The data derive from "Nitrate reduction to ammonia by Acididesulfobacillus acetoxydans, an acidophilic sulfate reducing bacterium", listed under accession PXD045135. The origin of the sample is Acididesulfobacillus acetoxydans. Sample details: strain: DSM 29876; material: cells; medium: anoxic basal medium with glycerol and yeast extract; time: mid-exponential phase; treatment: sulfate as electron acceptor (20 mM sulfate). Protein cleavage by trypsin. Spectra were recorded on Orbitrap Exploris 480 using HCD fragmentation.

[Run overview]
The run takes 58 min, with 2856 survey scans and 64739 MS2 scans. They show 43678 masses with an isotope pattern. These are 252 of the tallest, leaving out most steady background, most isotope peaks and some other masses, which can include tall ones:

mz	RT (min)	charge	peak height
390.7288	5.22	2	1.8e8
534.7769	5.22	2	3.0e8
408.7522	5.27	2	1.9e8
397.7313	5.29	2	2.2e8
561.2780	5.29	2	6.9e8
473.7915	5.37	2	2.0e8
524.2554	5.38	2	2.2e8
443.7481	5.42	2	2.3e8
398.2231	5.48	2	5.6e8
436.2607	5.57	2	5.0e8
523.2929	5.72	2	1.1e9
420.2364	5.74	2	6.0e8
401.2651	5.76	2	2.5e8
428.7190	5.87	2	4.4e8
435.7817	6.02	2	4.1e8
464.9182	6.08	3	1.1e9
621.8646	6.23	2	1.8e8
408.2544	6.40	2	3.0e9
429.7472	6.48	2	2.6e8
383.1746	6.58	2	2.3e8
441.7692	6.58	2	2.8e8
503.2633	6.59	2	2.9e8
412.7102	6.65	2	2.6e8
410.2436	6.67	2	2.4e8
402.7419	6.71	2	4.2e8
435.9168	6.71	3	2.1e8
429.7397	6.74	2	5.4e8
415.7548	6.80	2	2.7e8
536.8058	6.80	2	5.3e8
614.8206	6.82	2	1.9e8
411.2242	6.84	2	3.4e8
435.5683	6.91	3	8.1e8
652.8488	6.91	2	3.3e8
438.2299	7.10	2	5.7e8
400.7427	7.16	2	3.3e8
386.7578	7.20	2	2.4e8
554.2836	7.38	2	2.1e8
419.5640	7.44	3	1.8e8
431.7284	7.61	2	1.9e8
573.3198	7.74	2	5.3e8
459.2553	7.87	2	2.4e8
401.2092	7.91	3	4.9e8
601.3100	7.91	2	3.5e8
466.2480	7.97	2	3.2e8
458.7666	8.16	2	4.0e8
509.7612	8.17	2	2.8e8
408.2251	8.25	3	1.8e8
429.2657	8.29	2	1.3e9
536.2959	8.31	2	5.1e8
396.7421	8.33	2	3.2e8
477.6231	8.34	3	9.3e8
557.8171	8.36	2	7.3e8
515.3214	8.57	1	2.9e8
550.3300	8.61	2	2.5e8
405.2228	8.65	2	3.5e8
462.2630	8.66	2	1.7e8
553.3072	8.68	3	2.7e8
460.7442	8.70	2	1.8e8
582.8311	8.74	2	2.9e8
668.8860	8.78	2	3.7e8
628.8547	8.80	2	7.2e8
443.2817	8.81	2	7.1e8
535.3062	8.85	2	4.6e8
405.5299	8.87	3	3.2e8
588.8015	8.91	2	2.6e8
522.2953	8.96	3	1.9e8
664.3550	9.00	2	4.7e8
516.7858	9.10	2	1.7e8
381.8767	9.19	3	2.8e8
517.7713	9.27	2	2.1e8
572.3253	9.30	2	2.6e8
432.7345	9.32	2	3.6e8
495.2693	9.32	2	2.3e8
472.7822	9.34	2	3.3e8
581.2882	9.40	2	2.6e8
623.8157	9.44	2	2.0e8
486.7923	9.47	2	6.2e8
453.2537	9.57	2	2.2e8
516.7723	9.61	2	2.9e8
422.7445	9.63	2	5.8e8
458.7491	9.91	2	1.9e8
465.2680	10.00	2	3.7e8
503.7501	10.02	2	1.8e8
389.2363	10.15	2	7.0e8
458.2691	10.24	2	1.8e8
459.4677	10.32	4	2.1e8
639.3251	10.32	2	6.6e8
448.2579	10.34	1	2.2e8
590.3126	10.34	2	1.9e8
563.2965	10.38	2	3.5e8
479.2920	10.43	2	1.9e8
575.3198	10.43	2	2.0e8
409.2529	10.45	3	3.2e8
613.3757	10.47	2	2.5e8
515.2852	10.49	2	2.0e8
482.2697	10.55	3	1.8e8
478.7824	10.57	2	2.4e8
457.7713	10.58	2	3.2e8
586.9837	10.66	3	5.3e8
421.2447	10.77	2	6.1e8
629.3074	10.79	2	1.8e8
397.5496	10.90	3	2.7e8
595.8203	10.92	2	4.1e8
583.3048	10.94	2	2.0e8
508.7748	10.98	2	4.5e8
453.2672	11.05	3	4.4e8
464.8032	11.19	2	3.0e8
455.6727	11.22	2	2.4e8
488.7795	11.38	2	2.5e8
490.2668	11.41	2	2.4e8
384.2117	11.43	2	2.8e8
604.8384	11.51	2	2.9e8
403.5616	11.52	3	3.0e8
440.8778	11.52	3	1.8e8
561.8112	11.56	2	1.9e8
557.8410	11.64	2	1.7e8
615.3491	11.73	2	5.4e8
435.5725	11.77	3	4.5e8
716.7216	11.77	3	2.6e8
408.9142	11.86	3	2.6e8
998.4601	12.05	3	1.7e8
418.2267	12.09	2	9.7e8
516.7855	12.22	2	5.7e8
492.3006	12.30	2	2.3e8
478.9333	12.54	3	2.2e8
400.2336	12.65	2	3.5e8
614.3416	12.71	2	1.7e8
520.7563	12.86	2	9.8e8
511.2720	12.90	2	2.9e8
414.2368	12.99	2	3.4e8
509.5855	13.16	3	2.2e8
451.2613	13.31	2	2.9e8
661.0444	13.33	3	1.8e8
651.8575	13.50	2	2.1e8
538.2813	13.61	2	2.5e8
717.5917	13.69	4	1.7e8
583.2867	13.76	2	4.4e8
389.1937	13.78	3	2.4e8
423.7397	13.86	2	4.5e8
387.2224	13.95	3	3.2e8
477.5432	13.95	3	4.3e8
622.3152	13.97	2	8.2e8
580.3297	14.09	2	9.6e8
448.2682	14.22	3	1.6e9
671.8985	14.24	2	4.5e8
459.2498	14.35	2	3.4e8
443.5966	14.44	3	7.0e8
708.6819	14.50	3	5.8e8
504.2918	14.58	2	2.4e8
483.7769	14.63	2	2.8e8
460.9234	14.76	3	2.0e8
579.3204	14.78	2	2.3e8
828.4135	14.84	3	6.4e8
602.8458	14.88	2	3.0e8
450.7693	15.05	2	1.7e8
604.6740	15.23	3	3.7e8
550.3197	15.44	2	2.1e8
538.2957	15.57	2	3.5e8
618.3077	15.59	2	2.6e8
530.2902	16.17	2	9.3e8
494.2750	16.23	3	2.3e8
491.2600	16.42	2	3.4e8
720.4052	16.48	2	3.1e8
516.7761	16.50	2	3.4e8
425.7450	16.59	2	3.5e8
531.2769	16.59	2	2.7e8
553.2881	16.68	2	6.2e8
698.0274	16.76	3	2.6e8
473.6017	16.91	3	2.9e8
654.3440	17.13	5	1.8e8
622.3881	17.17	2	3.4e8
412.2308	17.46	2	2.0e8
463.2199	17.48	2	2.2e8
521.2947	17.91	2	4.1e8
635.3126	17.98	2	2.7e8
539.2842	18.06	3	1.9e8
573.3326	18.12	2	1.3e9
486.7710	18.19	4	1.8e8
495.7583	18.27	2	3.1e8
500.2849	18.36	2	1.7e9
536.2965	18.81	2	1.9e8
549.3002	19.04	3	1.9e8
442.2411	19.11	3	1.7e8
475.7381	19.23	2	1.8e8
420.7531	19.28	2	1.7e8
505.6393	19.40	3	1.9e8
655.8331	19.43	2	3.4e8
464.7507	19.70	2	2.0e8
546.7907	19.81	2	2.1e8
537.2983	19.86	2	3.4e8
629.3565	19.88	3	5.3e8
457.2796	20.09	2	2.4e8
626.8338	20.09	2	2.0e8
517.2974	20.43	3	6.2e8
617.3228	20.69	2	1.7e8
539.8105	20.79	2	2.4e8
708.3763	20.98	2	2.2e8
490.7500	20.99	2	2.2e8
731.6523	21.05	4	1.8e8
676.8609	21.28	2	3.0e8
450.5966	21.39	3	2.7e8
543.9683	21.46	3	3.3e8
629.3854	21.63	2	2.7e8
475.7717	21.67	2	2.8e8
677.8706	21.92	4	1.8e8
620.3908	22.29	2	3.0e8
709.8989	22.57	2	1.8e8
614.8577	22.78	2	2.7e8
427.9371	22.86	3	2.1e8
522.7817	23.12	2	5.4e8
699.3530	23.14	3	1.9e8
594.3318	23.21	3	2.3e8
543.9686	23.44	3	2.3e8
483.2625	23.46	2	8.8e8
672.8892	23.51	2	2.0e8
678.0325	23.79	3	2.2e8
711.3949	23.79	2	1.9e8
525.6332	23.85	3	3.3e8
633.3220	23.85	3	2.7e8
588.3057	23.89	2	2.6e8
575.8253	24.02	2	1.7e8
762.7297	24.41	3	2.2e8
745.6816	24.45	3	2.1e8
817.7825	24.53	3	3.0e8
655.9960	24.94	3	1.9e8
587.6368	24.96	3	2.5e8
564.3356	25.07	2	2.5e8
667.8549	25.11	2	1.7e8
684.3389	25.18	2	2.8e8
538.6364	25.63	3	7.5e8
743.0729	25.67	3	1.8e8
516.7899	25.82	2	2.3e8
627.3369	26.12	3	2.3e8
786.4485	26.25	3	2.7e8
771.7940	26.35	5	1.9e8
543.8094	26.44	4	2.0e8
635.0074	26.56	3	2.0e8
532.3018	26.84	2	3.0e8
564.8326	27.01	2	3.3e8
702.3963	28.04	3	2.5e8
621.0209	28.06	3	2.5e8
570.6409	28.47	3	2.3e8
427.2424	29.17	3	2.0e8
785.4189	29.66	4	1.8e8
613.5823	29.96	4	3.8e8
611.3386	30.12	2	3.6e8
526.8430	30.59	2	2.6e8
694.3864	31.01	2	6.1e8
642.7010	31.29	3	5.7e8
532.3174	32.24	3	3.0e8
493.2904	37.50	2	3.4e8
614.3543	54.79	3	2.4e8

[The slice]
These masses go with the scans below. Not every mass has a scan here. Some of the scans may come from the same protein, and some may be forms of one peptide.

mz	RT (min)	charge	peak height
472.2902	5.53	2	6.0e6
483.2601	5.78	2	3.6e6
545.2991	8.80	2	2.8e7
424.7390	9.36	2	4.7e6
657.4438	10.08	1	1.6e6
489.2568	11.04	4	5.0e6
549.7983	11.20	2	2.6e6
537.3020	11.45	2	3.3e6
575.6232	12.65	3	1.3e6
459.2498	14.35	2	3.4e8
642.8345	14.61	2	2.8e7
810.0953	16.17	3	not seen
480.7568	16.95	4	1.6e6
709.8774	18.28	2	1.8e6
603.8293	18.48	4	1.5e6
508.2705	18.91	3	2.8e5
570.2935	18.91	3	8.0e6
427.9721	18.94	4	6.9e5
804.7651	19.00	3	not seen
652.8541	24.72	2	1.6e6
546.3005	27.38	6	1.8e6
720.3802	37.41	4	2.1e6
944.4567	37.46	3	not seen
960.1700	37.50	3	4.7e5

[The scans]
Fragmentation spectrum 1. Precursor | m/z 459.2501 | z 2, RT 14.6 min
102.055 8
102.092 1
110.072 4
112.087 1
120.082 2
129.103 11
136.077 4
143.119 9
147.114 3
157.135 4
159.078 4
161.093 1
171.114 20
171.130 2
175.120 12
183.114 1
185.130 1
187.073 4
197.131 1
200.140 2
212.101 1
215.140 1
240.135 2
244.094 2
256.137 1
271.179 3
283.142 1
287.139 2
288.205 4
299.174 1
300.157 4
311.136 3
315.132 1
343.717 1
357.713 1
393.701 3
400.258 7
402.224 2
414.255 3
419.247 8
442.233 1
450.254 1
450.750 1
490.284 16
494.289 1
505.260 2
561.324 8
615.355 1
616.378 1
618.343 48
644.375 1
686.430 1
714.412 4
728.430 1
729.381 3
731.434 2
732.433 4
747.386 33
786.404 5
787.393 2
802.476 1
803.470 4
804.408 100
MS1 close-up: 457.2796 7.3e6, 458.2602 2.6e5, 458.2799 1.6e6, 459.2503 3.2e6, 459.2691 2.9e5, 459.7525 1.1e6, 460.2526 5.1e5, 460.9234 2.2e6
Labelled peaks:
immonium E	102.06
immonium R-NH3	112.09
a2	143.12
internal-GE-CO	159.08
b2	171.11
y1	175.12
internal-GE	187.07
internal-GEG	244.09
y2-NH3	271.18
y2	288.21
b3	300.16
internal-GEGA	315.13
y8-H2O 2+	393.70
y3-NH3	402.22
y3	419.25
y4	490.28
y5	561.32
y6	618.34
y7-H2O	729.38
y7	747.39
y8-H2O	786.40
y8	804.41
Sequences that fit:
1. IGEGAAMIR 99%

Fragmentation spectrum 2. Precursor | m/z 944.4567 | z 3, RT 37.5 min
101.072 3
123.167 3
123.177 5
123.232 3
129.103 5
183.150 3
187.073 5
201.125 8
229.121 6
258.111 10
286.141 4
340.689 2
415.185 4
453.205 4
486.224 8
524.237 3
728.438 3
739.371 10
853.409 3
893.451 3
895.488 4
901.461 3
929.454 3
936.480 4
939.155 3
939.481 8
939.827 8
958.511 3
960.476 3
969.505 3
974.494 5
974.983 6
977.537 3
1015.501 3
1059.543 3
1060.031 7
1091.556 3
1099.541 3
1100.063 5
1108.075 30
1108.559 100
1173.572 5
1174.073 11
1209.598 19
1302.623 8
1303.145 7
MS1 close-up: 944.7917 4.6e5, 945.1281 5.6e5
Labelled peaks:
immonium Q	101.07
a2	201.13
b2	229.12
b3	286.14
b4	415.19
b5	486.22
y14 2+	853.41
y16 2+	974.49
y18 2+	1059.54
y19-NH3 2+	1099.54
y19 2+	1108.08
b11-H2O	1108.56
y20 2+	1173.57
y20 2+ 13C	1174.07
Sequences that fit:
1. DLGEAMPGLEISTIAENQRMQERGW 90%

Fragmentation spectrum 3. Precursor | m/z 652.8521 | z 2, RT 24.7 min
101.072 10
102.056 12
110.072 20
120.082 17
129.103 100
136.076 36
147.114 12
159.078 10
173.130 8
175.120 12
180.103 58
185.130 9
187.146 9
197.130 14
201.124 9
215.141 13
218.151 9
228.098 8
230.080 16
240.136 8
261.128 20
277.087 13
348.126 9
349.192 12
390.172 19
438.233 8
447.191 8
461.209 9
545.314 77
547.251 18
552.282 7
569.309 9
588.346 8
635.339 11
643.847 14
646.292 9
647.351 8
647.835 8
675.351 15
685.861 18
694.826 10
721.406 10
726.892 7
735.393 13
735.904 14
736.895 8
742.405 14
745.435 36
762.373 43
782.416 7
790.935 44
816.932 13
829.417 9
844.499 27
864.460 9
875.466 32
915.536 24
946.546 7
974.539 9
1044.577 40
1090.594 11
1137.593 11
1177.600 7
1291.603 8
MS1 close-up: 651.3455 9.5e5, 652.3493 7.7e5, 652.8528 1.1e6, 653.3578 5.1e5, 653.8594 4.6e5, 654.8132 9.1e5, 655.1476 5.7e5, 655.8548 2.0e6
Labelled peaks:
immonium E	102.06
y1-H2O	129.10
y1	147.11
b2-CH4SO	197.13
y2-NH3	201.12
y2	218.15
b2	261.13
internal-M(+15.99)EA	348.13
y3	349.19
b3	390.17
internal-M(+15.99)EAV	447.19
b4	461.21
y5	545.31
p-H2O 2+	643.85
y7	745.44
y8	844.50
y9	915.54
y10	1044.58
Sequences that fit:
1. IM(+15.99)EAVSIPVMAK 99%

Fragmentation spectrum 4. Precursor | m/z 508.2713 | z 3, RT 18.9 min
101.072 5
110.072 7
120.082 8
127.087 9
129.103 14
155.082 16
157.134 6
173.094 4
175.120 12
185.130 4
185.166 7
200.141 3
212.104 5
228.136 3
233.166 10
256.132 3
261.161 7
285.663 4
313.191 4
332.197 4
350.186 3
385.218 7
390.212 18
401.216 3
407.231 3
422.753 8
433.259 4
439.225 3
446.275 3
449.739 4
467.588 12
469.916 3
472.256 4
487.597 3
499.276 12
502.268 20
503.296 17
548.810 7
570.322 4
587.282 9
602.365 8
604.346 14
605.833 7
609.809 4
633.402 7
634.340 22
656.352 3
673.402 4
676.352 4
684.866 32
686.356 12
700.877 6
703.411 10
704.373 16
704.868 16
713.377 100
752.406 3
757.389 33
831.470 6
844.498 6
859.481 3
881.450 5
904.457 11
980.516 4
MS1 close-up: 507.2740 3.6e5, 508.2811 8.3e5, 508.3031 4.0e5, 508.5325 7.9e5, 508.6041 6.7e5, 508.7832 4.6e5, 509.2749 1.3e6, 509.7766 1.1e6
Labelled peaks:
immonium H	110.07
a2	127.09
b2	155.08
y1	175.12
a3	228.14
b3	256.13
internal-NVV	313.19
y6 2+	385.22
y7 2+	449.74
y8 2+	499.28
p-H2O 3+	502.27
y9 2+	548.81
y10 2+	605.83
y11 2+	634.34
y12-NH3 2+	676.35
y12 2+	684.87
y13-H2O 2+	704.37
y13-NH3 2+	704.87
y13 2+	713.38
y6-NH3	752.41
y7-NH3	881.45
y8-NH3	980.52
Sequences that fit:
1. PGTGNVVEAVRHMR 99%

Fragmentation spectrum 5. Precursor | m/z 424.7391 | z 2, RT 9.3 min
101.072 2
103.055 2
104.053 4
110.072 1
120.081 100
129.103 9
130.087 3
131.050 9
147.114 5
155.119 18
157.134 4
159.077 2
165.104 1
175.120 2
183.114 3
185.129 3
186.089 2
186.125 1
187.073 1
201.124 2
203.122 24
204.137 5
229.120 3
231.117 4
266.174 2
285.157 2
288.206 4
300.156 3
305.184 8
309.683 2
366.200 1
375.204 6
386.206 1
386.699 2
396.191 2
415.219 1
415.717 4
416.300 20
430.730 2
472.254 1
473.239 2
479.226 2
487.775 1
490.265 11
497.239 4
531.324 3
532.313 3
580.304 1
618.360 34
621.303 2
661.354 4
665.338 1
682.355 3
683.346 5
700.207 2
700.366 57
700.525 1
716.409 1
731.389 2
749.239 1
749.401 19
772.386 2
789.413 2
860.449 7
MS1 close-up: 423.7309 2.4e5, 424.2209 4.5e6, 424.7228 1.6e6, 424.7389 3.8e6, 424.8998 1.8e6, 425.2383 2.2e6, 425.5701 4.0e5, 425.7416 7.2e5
Labelled peaks:
immonium M	104.05
y1-H2O	129.10
y1-NH3	130.09
y1	147.11
a2	203.12
b2	231.12
y5 2+	309.68
y6-H2O 2+	366.20
y6 2+	375.20
y3	416.30
internal-SDIR	472.25
y4	531.32
y5	618.36
y6-H2O	731.39
y6	749.40
Sequences that fit:
1. VMSDIRK 98%

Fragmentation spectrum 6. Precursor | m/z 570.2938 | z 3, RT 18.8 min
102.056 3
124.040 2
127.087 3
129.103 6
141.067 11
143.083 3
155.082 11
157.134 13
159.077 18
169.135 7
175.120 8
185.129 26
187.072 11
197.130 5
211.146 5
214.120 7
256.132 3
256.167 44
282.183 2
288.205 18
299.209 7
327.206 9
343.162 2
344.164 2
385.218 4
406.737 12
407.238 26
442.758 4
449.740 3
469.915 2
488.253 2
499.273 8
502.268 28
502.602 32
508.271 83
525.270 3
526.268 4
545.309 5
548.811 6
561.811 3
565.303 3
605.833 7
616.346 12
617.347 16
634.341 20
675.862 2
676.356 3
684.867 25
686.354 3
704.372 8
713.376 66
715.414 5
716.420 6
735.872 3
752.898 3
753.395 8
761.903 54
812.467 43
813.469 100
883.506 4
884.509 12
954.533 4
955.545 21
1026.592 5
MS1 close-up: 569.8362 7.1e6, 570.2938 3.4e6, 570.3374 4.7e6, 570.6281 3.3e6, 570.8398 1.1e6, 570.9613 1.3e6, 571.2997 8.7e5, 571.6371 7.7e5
Relative to scan 4, this peptide measures about 186.07 Da heavier. Shared peaks include scan 4's y6 2+, y7 2+, y8 2+, y9 2+, y10 2+, y11 2+, y12 2+ and y13 2+.
Labelled peaks:
immonium E	102.06
a2	159.08
y1	175.12
b2	187.07
a3	256.13
y6 2+	385.22
y7 2+	449.74
y8 2+	499.27
y14 3+	508.27
internal-PGTGNV	526.27
y9 2+	548.81
y10 2+	605.83
y11 2+	634.34
y12-H2O 2+	675.86
y12-NH3 2+	676.36
y12 2+	684.87
y13-H2O 2+	704.37
y13 2+	713.38
y14-H2O 2+	752.90
y14-NH3 2+	753.40
y14 2+	761.90
Sequences that fit:
1. GEPGTGNVVEAVRHMR 99%
Probably mixed in: LAAAPVAAADLR (2+, m/z 569.84): b2 185.13, b3 256.17, y2 288.21, b4 327.21, y5 545.31, y6 616.35, y7 715.41, y8 812.47, y9 883.51

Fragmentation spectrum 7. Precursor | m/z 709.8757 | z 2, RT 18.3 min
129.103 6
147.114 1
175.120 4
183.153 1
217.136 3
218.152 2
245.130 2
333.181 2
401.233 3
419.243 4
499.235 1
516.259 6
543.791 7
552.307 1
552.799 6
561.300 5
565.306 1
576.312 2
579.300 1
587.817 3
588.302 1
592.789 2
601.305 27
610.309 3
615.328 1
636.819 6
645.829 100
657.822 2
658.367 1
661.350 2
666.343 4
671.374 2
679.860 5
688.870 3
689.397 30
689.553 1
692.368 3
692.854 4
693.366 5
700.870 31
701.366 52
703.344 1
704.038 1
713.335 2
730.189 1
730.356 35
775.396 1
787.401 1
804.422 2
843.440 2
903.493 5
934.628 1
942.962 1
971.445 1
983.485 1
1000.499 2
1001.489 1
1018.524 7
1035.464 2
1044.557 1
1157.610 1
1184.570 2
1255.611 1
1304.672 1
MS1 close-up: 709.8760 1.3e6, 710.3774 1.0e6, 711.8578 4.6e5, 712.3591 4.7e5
Labelled peaks:
y1-H2O	129.10
y1	147.11
y2	218.15
y3	333.18
b4	401.23
b10 2+	543.79
b11-NH3 2+	592.79
b11 2+	601.31
b6	615.33
b12 2+	636.82
y6-H2O	671.37
y6	689.40
p-H2O 2+	700.87
p-NH3 2+	701.37
b7	730.36
y7-NH3	787.40
y7	804.42
y9-H2O	1000.50
y9-NH3	1001.49
y9	1018.52
b11-NH3	1184.57
b12-NH3	1255.61
Sequences that fit:
1. TLSVVDDSIRDAK 45%
2. TLSVDVDSIRDAK 45%

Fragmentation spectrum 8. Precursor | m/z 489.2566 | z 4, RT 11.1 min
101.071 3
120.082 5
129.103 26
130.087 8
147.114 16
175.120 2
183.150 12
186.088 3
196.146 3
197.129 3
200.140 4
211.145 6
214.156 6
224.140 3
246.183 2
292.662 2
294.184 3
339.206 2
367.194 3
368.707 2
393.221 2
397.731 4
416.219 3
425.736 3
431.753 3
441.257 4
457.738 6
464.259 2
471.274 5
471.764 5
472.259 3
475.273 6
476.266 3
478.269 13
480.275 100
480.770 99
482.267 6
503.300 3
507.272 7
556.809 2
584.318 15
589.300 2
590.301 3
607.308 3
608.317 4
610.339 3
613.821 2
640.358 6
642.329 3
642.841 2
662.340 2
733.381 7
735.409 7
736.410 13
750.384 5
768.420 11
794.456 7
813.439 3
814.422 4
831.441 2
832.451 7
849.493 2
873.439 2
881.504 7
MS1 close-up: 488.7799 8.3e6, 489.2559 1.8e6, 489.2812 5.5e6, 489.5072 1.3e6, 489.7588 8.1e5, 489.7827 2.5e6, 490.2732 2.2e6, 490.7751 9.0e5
Labelled peaks:
y1	175.12
y6 2+	393.22
b4	416.22
y7-CH4SO 2+	425.74
y7 2+	457.74
y8-CH4SO 2+	475.27
y8 2+	507.27
y9 2+	556.81
y11-CH4SO 2+	610.34
y10 2+	613.82
y11 2+	642.33
Sequences that fit:
1. TKGEPGTGNVVEAVRHM(+15.99)R 90%

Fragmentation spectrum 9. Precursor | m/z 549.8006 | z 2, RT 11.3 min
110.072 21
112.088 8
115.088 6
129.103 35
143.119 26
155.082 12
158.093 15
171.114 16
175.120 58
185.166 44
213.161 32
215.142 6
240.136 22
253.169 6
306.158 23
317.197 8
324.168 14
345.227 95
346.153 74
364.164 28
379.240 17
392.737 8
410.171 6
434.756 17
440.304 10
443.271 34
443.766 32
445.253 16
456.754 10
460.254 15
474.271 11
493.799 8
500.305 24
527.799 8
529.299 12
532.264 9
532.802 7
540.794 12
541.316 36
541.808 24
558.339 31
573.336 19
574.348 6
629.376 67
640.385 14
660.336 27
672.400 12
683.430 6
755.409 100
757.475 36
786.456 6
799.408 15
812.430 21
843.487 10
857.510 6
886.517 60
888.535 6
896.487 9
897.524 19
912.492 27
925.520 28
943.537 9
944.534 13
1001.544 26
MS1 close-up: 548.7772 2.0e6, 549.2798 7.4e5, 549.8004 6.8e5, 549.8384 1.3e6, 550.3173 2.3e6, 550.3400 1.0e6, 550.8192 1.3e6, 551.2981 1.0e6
Labelled peaks:
immonium R-NH3	112.09
b2	155.08
y1-NH3	158.09
y1	175.12
y3	345.23
b5-NH3	410.17
y4	474.27
p-H2O 2+	540.79
y5	573.34
y6	672.40
y7	786.46
y8	843.49
y9	944.53
y10	1001.54
Sequences that fit:
1. PGTGNVVEAVR 99%

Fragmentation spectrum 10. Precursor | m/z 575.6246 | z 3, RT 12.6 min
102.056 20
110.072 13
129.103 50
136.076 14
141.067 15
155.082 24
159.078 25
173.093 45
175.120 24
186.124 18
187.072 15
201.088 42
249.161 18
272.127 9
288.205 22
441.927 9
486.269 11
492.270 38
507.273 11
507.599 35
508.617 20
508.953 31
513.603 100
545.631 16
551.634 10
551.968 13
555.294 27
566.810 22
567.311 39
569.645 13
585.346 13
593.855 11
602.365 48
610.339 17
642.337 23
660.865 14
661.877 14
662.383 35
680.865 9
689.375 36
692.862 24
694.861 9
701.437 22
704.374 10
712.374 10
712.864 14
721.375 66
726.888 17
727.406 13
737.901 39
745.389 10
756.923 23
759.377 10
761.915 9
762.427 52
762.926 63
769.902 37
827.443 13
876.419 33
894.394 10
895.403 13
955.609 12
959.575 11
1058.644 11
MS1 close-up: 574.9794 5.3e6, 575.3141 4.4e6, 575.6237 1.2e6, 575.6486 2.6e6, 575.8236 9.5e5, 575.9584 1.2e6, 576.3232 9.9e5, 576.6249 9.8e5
Relative to scan 6, this peptide measures about 15.99 Da heavier. The peaks in common include scan 6's b2 and y1. Shifted by that mass, divided by the ion's charge: scan 6's y8 2+ to 507.27, y11 2+ to 642.34, y12 2+ to 692.86, y13 2+ to 721.38, y14 2+ to 769.90.
Labelled peaks:
immonium E	102.06
immonium H	110.07
a2	159.08
y1	175.12
b2	187.07
y8 2+	507.27
y14 3+	513.60
y11-CH4SO 2+	610.34
y11 2+	642.34
y12-CH4SO 2+	660.87
y13-CH4SO 2+	689.38
y12 2+	692.86
y13-H2O 2+	712.37
y13-NH3 2+	712.86
y13 2+	721.38
y14-CH4SO 2+	737.90
y14 2+	769.90
Sequences that fit:
1. GEPGTGNVVEAVRHM(+15.99)R 90%
Probably mixed in: AEAEHQVEKVGKELR (3+, m/z 574.98): b2 201.09, b3 272.13, y2 288.21, y5 602.37, y6 701.44, b8 894.39

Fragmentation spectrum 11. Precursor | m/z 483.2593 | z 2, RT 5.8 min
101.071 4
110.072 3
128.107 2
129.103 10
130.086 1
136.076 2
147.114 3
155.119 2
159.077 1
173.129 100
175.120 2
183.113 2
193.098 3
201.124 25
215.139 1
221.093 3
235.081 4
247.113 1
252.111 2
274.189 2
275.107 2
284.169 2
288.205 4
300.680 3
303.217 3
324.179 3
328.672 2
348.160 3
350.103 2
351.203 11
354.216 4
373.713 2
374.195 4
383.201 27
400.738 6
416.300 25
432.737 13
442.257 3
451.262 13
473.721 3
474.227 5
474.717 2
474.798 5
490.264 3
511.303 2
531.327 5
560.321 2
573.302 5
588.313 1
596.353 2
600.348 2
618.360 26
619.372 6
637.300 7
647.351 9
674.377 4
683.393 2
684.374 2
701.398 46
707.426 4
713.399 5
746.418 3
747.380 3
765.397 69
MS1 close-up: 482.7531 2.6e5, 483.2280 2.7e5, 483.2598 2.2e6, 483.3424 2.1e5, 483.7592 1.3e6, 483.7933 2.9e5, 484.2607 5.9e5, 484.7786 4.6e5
Compared with scan 5, the neutral mass is about 117.04 Da heavier. Shared peaks include that scan's y1, y3, y4 and y5. Shifted by that mass: scan 5's b2 to 348.16 (b3 here).
Labelled peaks:
y1-H2O	129.10
y1-NH3	130.09
y1	147.11
a2	173.13
b2-H2O	183.11
b2	201.12
internal-VM(+15.99)	247.11
y5-H2O 2+	300.68
y2	303.22
b3	348.16
internal-M(+15.99)SD	350.10
y6-CH4SO 2+	351.20
y6-H2O 2+	374.20
y6 2+	383.20
y7-CH4SO 2+	400.74
y3	416.30
y7 2+	432.74
p-CH4SO 2+	451.26
y4	531.33
y5-H2O	600.35
y5	618.36
y6-CH4SO	701.40
y6-H2O	747.38
y6	765.40
Sequences that fit:
1. TVM(+15.99)SDIRK 99%

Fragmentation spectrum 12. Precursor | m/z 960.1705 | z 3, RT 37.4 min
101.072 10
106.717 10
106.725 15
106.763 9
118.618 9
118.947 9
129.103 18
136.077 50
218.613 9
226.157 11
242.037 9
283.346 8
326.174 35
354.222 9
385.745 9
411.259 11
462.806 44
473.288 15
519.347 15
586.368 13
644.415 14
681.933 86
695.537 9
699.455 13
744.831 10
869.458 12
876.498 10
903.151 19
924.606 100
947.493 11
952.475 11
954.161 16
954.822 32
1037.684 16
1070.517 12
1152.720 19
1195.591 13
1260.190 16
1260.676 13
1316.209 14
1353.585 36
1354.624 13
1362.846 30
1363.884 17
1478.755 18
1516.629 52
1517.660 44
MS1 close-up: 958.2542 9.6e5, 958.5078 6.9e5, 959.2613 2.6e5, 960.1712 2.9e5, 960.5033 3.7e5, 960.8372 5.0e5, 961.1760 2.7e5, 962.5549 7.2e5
Labelled peaks:
immonium Q	101.07
immonium Y	136.08
internal-PK	226.16
internal-PLD	326.17
y8 2+	462.81
y4	473.29
y9 2+	519.35
y5	586.37
y12 2+	681.93
y6	699.46
y8	924.61
p-H2O 3+	954.16
y9	1037.68
y10	1152.72
b13	1353.59
y12	1362.85
b14	1516.63
Sequences that fit:
1. TATSPYGRDESMGYPLDLPKLLAQVR 90%

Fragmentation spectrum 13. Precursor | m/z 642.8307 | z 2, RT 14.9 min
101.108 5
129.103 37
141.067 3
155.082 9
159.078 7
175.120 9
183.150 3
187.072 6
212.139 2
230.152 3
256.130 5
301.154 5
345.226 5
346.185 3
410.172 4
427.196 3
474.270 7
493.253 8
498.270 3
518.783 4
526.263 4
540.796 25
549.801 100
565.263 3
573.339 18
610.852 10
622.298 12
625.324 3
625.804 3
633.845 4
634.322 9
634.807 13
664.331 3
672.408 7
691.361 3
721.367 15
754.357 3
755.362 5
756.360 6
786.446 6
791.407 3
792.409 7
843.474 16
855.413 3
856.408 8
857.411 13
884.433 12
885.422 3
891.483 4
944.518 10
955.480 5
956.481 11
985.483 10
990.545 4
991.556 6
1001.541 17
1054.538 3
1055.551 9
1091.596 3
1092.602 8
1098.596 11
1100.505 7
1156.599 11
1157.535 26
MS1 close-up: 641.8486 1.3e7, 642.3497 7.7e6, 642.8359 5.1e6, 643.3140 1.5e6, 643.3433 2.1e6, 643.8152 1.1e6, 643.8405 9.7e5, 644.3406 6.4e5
Against scan 9, this peptide measures about 186.06 Da heavier. Recurring here: scan 9's y3, y4, y5, y6, y7, y8, y9 and y10.
Labelled peaks:
internal-PG	155.08
a2	159.08
y1	175.12
b2	187.07
a3	256.13
y3	345.23
internal-PGTGN	427.20
y4	474.27
internal-PGTGNV	526.26
y11-H2O 2+	540.80
y11 2+	549.80
y5	573.34
p-NH3 2+	634.32
y6	672.41
y7	786.45
y8	843.47
y9	944.52
y10	1001.54
y11	1098.60
Sequences that fit:
1. GEPGTGNVVEAVR 90%
Probably mixed in: KGDTYVEFGGGR (2+, m/z 643.31): b3 301.15, y4 346.19, y5 493.25, b5 565.26, y6 622.30, b6 664.33, y7 721.37, y8 884.43, y9 985.48, y10 1100.51, y11 1157.54

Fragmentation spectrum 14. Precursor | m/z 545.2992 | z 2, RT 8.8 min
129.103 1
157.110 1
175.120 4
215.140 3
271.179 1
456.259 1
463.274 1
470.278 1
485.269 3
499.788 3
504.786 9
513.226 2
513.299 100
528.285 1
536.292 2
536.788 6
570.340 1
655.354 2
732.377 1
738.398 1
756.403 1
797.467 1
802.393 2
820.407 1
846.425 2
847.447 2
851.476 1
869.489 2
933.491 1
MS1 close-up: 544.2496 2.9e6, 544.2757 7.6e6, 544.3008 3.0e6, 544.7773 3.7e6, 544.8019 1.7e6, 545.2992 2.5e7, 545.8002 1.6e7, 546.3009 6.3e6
Labelled peaks:
y1-H2O	157.11
y1	175.12
y2-NH3	271.18
b4	456.26
p-CH4SO 2+	513.30
p-H2O 2+	536.29
p-NH3 2+	536.79
y6-CH4SO	570.34
b7	655.35
b8-CH4SO	738.40
y8-CH4SO	756.40
b8	802.39
y8	820.41
b9-CH4SO	851.48
y9-CH4SO	869.49
y9	933.49
Sequences that fit:
1. RIGEGAAM(+15.99)IR 90%

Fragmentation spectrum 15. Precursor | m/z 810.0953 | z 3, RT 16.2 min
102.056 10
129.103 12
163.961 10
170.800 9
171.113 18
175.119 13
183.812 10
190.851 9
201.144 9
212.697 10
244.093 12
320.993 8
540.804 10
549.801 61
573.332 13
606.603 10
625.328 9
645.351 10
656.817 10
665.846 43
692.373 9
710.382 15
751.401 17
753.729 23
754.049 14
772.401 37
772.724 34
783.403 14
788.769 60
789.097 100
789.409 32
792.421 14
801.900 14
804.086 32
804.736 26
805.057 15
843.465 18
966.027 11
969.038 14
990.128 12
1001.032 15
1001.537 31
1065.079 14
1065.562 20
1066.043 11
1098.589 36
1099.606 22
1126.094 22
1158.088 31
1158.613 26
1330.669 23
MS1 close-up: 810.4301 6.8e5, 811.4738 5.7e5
Relative to scan 13, the neutral mass is about 1143.62 Da heavier. The peaks in common include scan 13's y1, y5, y8, y10, y11 and y11 2+. Moved by the same mass: scan 13's b2 to 1330.67 (b13 here).
Labelled peaks:
immonium E	102.06
b2	171.11
y1	175.12
internal-GEG	244.09
y11 2+	549.80
y5	573.33
b13 2+	665.85
y23 3+	772.40
p-H2O 3+	804.09
y8	843.47
y19-CH4SO 2+	969.04
y19 2+	1001.03
y10	1001.54
y21 2+	1065.08
y11	1098.59
y23-CH4SO 2+	1126.09
y23 2+	1158.09
b13	1330.67
Sequences that fit:
1. IGEGAAM(+15.99)IRTKGEPGTGNVVEAVR 90%

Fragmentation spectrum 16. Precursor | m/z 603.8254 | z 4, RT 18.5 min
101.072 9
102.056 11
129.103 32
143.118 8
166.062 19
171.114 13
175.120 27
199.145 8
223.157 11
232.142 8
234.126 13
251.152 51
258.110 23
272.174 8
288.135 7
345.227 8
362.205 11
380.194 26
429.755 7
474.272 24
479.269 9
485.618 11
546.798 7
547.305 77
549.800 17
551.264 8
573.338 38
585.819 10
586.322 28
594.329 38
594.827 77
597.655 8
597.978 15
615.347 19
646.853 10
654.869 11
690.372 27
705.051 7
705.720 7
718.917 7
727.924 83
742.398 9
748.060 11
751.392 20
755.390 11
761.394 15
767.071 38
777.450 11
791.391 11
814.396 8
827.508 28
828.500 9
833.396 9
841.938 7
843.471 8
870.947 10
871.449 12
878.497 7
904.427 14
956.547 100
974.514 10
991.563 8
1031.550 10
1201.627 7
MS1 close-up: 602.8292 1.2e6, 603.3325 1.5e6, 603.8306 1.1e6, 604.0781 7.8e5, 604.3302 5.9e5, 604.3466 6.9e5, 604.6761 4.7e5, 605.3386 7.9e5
Against scan 15, the neutral mass is about 15.99 Da lighter. Recurring here: scan 15's b2, y1, y5, y8 and y11 2+. Shifted by that mass, divided by the ion's charge: that scan's y23 3+ to 767.07.
Labelled peaks:
immonium E	102.06
a2	143.12
b2	171.11
y1	175.12
y3	345.23
y4	474.27
y11 2+	549.80
y5	573.34
y21 3+	705.05
y22 3+	748.06
y23 3+	767.07
y8	843.47
b18 2+	870.95
b18 2+ 13C	871.45
Sequences that fit:
1. IGEGAAMIRTKGEPGTGNVVEAVR 90%
Probably mixed in: IHEVLTEIPR (2+, m/z 603.85): b2 251.15, y2 272.17, b3 380.19, y5 615.35, y7 827.51, y8 956.55

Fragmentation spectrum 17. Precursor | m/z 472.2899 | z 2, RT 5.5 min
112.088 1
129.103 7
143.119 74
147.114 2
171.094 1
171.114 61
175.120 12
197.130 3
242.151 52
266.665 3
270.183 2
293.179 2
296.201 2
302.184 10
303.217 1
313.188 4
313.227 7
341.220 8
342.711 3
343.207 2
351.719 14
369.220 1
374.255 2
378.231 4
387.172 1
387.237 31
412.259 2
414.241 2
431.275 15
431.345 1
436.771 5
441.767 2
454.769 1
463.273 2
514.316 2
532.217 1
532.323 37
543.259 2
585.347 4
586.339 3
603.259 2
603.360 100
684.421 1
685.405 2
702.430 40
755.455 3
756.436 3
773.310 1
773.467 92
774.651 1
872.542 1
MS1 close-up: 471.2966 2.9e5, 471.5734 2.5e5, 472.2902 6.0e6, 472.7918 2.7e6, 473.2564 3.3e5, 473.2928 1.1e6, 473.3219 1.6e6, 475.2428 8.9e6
Labelled peaks:
immonium R-NH3	112.09
a2	143.12
b2	171.11
y1	175.12
b3	242.15
y5 2+	266.67
internal-VAV	270.18
y6-H2O 2+	293.18
y6 2+	302.18
y2	303.22
a4	313.23
b4	341.22
y7-H2O 2+	342.71
y7-NH3 2+	343.21
y7 2+	351.72
y3	374.26
y8-H2O 2+	378.23
y8 2+	387.24
b5	412.26
y4	431.28
y9 2+	436.77
y5-H2O	514.32
y5	532.32
y6-H2O	585.35
y6-NH3	586.34
y6	603.36
y7-H2O	684.42
y7-NH3	685.41
y7	702.43
y8-H2O	755.46
y8-NH3	756.44
y8	773.47
y9	872.54
Sequences that fit:
1. AVAVATGAKR 99%

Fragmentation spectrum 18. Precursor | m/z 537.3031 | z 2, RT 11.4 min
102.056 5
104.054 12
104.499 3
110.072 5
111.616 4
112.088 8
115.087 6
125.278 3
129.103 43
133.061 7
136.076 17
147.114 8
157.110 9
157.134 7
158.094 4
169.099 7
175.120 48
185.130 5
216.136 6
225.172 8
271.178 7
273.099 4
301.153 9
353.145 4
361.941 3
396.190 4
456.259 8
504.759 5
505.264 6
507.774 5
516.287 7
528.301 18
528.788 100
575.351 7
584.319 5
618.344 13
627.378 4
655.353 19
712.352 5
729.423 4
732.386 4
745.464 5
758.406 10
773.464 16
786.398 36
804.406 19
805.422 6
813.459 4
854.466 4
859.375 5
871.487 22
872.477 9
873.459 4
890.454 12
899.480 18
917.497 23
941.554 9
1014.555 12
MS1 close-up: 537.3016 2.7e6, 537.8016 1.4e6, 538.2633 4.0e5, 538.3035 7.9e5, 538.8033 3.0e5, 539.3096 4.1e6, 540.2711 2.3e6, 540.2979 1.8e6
Relative to scan 14, the neutral mass is about 15.99 Da lighter. Shared peaks include scan 14's b4, b7 and y1. Moved by the same mass: scan 14's b8 to 786.40, y8 to 804.41, y9 to 917.50.
Labelled peaks:
immonium E	102.06
immonium M	104.05
immonium R-NH3	112.09
y1-H2O	157.11
y1-NH3	158.09
y1	175.12
y2-NH3	271.18
b4	456.26
p-H2O 2+	528.30
p-NH3 2+	528.79
b6	584.32
y6	618.34
b7	655.35
a8	758.41
b8	786.40
y8	804.41
a9	871.49
b9	899.48
y9	917.50
Sequences that fit:
1. RIGEGAAMIR 99%

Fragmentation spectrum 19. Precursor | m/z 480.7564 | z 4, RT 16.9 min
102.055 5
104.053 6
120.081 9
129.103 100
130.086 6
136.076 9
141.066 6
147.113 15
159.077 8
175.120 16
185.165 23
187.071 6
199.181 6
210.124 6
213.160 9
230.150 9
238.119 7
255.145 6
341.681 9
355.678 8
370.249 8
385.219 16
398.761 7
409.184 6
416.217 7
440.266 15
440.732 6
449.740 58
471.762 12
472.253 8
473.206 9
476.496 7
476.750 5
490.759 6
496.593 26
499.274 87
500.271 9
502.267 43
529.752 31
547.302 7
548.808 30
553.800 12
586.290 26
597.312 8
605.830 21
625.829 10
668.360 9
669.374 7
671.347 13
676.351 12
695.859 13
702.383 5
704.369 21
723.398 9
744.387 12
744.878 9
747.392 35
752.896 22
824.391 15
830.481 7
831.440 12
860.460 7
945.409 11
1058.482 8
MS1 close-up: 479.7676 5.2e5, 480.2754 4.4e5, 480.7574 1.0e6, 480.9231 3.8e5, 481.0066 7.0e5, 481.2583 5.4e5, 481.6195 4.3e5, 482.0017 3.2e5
Compared with scan 6, this peptide measures about 211.14 Da heavier. Recurring here: scan 6's y1, y6 2+, y7 2+, y8 2+, y9 2+ and y10 2+.
Labelled peaks:
immonium E	102.06
immonium M	104.05
internal-GT(-18.01)	141.07
internal-GE-CO	159.08
y1	175.12
internal-GE	187.07
b2	230.15
internal-PGT(-18.01)	238.12
b8 2+	355.68
y6 2+	385.22
internal-PGT(-18.01)GN	409.18
b4	416.22
y7-H2O 2+	440.73
y7 2+	449.74
p-NH3 4+	476.50
p-NH3 4+ 13C	476.75
y8-NH3 2+	490.76
y8 2+	499.27
y14 3+	502.27
y9 2+	548.81
y10-NH3 2+	597.31
y10 2+	605.83
y11-NH3 2+	625.83
y13-NH3 2+	695.86
y13 2+	704.37
y14-NH3 2+	744.39
y14 2+	752.90
b9	824.39
Sequences that fit:
1. TKGEPGT(-18.01)GNVVEAVRHMR 85%

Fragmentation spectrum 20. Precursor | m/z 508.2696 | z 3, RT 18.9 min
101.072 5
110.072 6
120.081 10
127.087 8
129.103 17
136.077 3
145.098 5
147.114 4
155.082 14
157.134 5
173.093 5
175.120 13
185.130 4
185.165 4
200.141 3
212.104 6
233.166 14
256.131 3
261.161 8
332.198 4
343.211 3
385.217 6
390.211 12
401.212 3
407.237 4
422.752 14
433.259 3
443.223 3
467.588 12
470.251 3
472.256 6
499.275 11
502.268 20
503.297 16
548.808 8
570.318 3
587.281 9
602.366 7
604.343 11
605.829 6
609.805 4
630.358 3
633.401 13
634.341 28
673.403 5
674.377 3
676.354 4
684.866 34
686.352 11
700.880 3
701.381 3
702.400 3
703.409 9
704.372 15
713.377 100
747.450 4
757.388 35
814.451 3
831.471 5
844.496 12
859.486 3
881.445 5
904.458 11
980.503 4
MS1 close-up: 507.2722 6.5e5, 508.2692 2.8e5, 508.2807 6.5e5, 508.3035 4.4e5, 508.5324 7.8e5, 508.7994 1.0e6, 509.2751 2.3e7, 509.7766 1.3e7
Same precursor as scan 4 and at about the same time. Recurring here: that scan's y1, y6 2+, y8 2+, y9 2+, y10 2+, y11 2+, y12 2+ and y13 2+.
Labelled peaks:
immonium H	110.07
a2	127.09
b2	155.08
y1	175.12
b3	256.13
y6 2+	385.22
y3	443.22
y8 2+	499.28
p-H2O 3+	502.27
y9 2+	548.81
y10 2+	605.83
y11 2+	634.34
y12-NH3 2+	676.35
y12 2+	684.87
y13-H2O 2+	704.37
y13 2+	713.38
y7-NH3	881.45
Sequences that fit:
1. PGTGNVVEAVRHMR 99%

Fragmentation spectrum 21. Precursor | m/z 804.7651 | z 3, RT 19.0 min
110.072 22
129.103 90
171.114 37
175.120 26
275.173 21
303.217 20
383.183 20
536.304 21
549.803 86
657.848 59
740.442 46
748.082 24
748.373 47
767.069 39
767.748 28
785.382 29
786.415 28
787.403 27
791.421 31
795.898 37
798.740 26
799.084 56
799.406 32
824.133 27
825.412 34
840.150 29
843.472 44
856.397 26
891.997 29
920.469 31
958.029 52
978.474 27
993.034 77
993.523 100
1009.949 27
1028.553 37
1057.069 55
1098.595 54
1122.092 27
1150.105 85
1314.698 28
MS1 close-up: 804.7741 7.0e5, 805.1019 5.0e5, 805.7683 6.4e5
Same neutral mass as scan 16, in a different charge state. Shared peaks include scan 16's b2, y1, y8, y11 2+ and y23 3+.
Labelled peaks:
b2	171.11
y1	175.12
y11 2+	549.80
b13 2+	657.85
y23 3+	767.07
p-NH3 3+	799.08
y8	843.47
y17 2+	892.00
b19 2+	920.47
y19 2+	993.03
y20 2+	1028.55
y21 2+	1057.07
y11	1098.60
y23 2+	1150.11
b13	1314.70
Sequences that fit:
1. IGEGAAMIRTKGEPGTGNVVEAVR 90%

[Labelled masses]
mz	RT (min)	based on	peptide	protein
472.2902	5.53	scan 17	AVAVATGAKR	Ketoisovalerate oxidoreductase subunit VorA (A0A8S0XAK0)
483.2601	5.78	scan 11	TVM(+15.99)SDIRK	pdxS
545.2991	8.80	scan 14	RIGEGAAM(+15.99)IR	pdxS
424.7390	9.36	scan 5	VMSDIRK	pdxS
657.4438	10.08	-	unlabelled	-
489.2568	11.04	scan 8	TKGEPGTGNVVEAVRHM(+15.99)R	pdxS
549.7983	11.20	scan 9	PGTGNVVEAVR	pdxS
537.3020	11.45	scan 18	RIGEGAAMIR	pdxS
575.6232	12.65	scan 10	GEPGTGNVVEAVRHM(+15.99)R	pdxS
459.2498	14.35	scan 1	IGEGAAMIR	pdxS
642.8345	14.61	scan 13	GEPGTGNVVEAVR	pdxS
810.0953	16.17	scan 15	IGEGAAM(+15.99)IRTKGEPGTGNVVEAVR	pdxS
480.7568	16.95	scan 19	TKGEPGT(-18.01)GNVVEAVRHMR	pdxS
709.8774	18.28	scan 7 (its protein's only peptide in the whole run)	TLSVVDDSIRDAK (only a guess)	DNA-directed DNA polymerase (A0A8S0XX20), if the peptide is right (rests on one peptide)
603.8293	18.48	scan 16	IGEGAAMIRTKGEPGTGNVVEAVR	pdxS
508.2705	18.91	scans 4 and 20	PGTGNVVEAVRHMR	pdxS
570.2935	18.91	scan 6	GEPGTGNVVEAVRHMR	pdxS
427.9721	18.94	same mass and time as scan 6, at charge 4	GEPGTGNVVEAVRHMR	pdxS
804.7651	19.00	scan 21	IGEGAAMIRTKGEPGTGNVVEAVR	pdxS
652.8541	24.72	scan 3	IM(+15.99)EAVSIPVMAK	pdxS
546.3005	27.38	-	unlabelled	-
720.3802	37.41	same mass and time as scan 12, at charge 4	TATSPYGRDESMGYPLDLPKLLAQVR	Ketoisovalerate oxidoreductase subunit VorA (A0A8S0XAK0)
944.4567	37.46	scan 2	DLGEAMPGLEISTIAENQRMQERGW	pdxS
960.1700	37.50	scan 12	TATSPYGRDESMGYPLDLPKLLAQVR	Ketoisovalerate oxidoreductase subunit VorA (A0A8S0XAK0)

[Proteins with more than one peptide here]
- Scans 1, 2, 3, 4, 5, 6, 8, 9, 10, 11, 13, 14, 15, 16, 18, 19, 20 and 21: 12 peptides of Pyridoxal 5'-phosphate synthase subunit PdxS (pdxS, A0A8S0XAI0). These scans cover residues 70-81, 138-173 and 270-294 of its 294 residues.
- Scans 12 and 17: 2 peptides of Ketoisovalerate oxidoreductase subunit VorA (DEACI_0622, A0A8S0XAK0). These scans cover residues 72-81 and 142-167 of its 251 residues.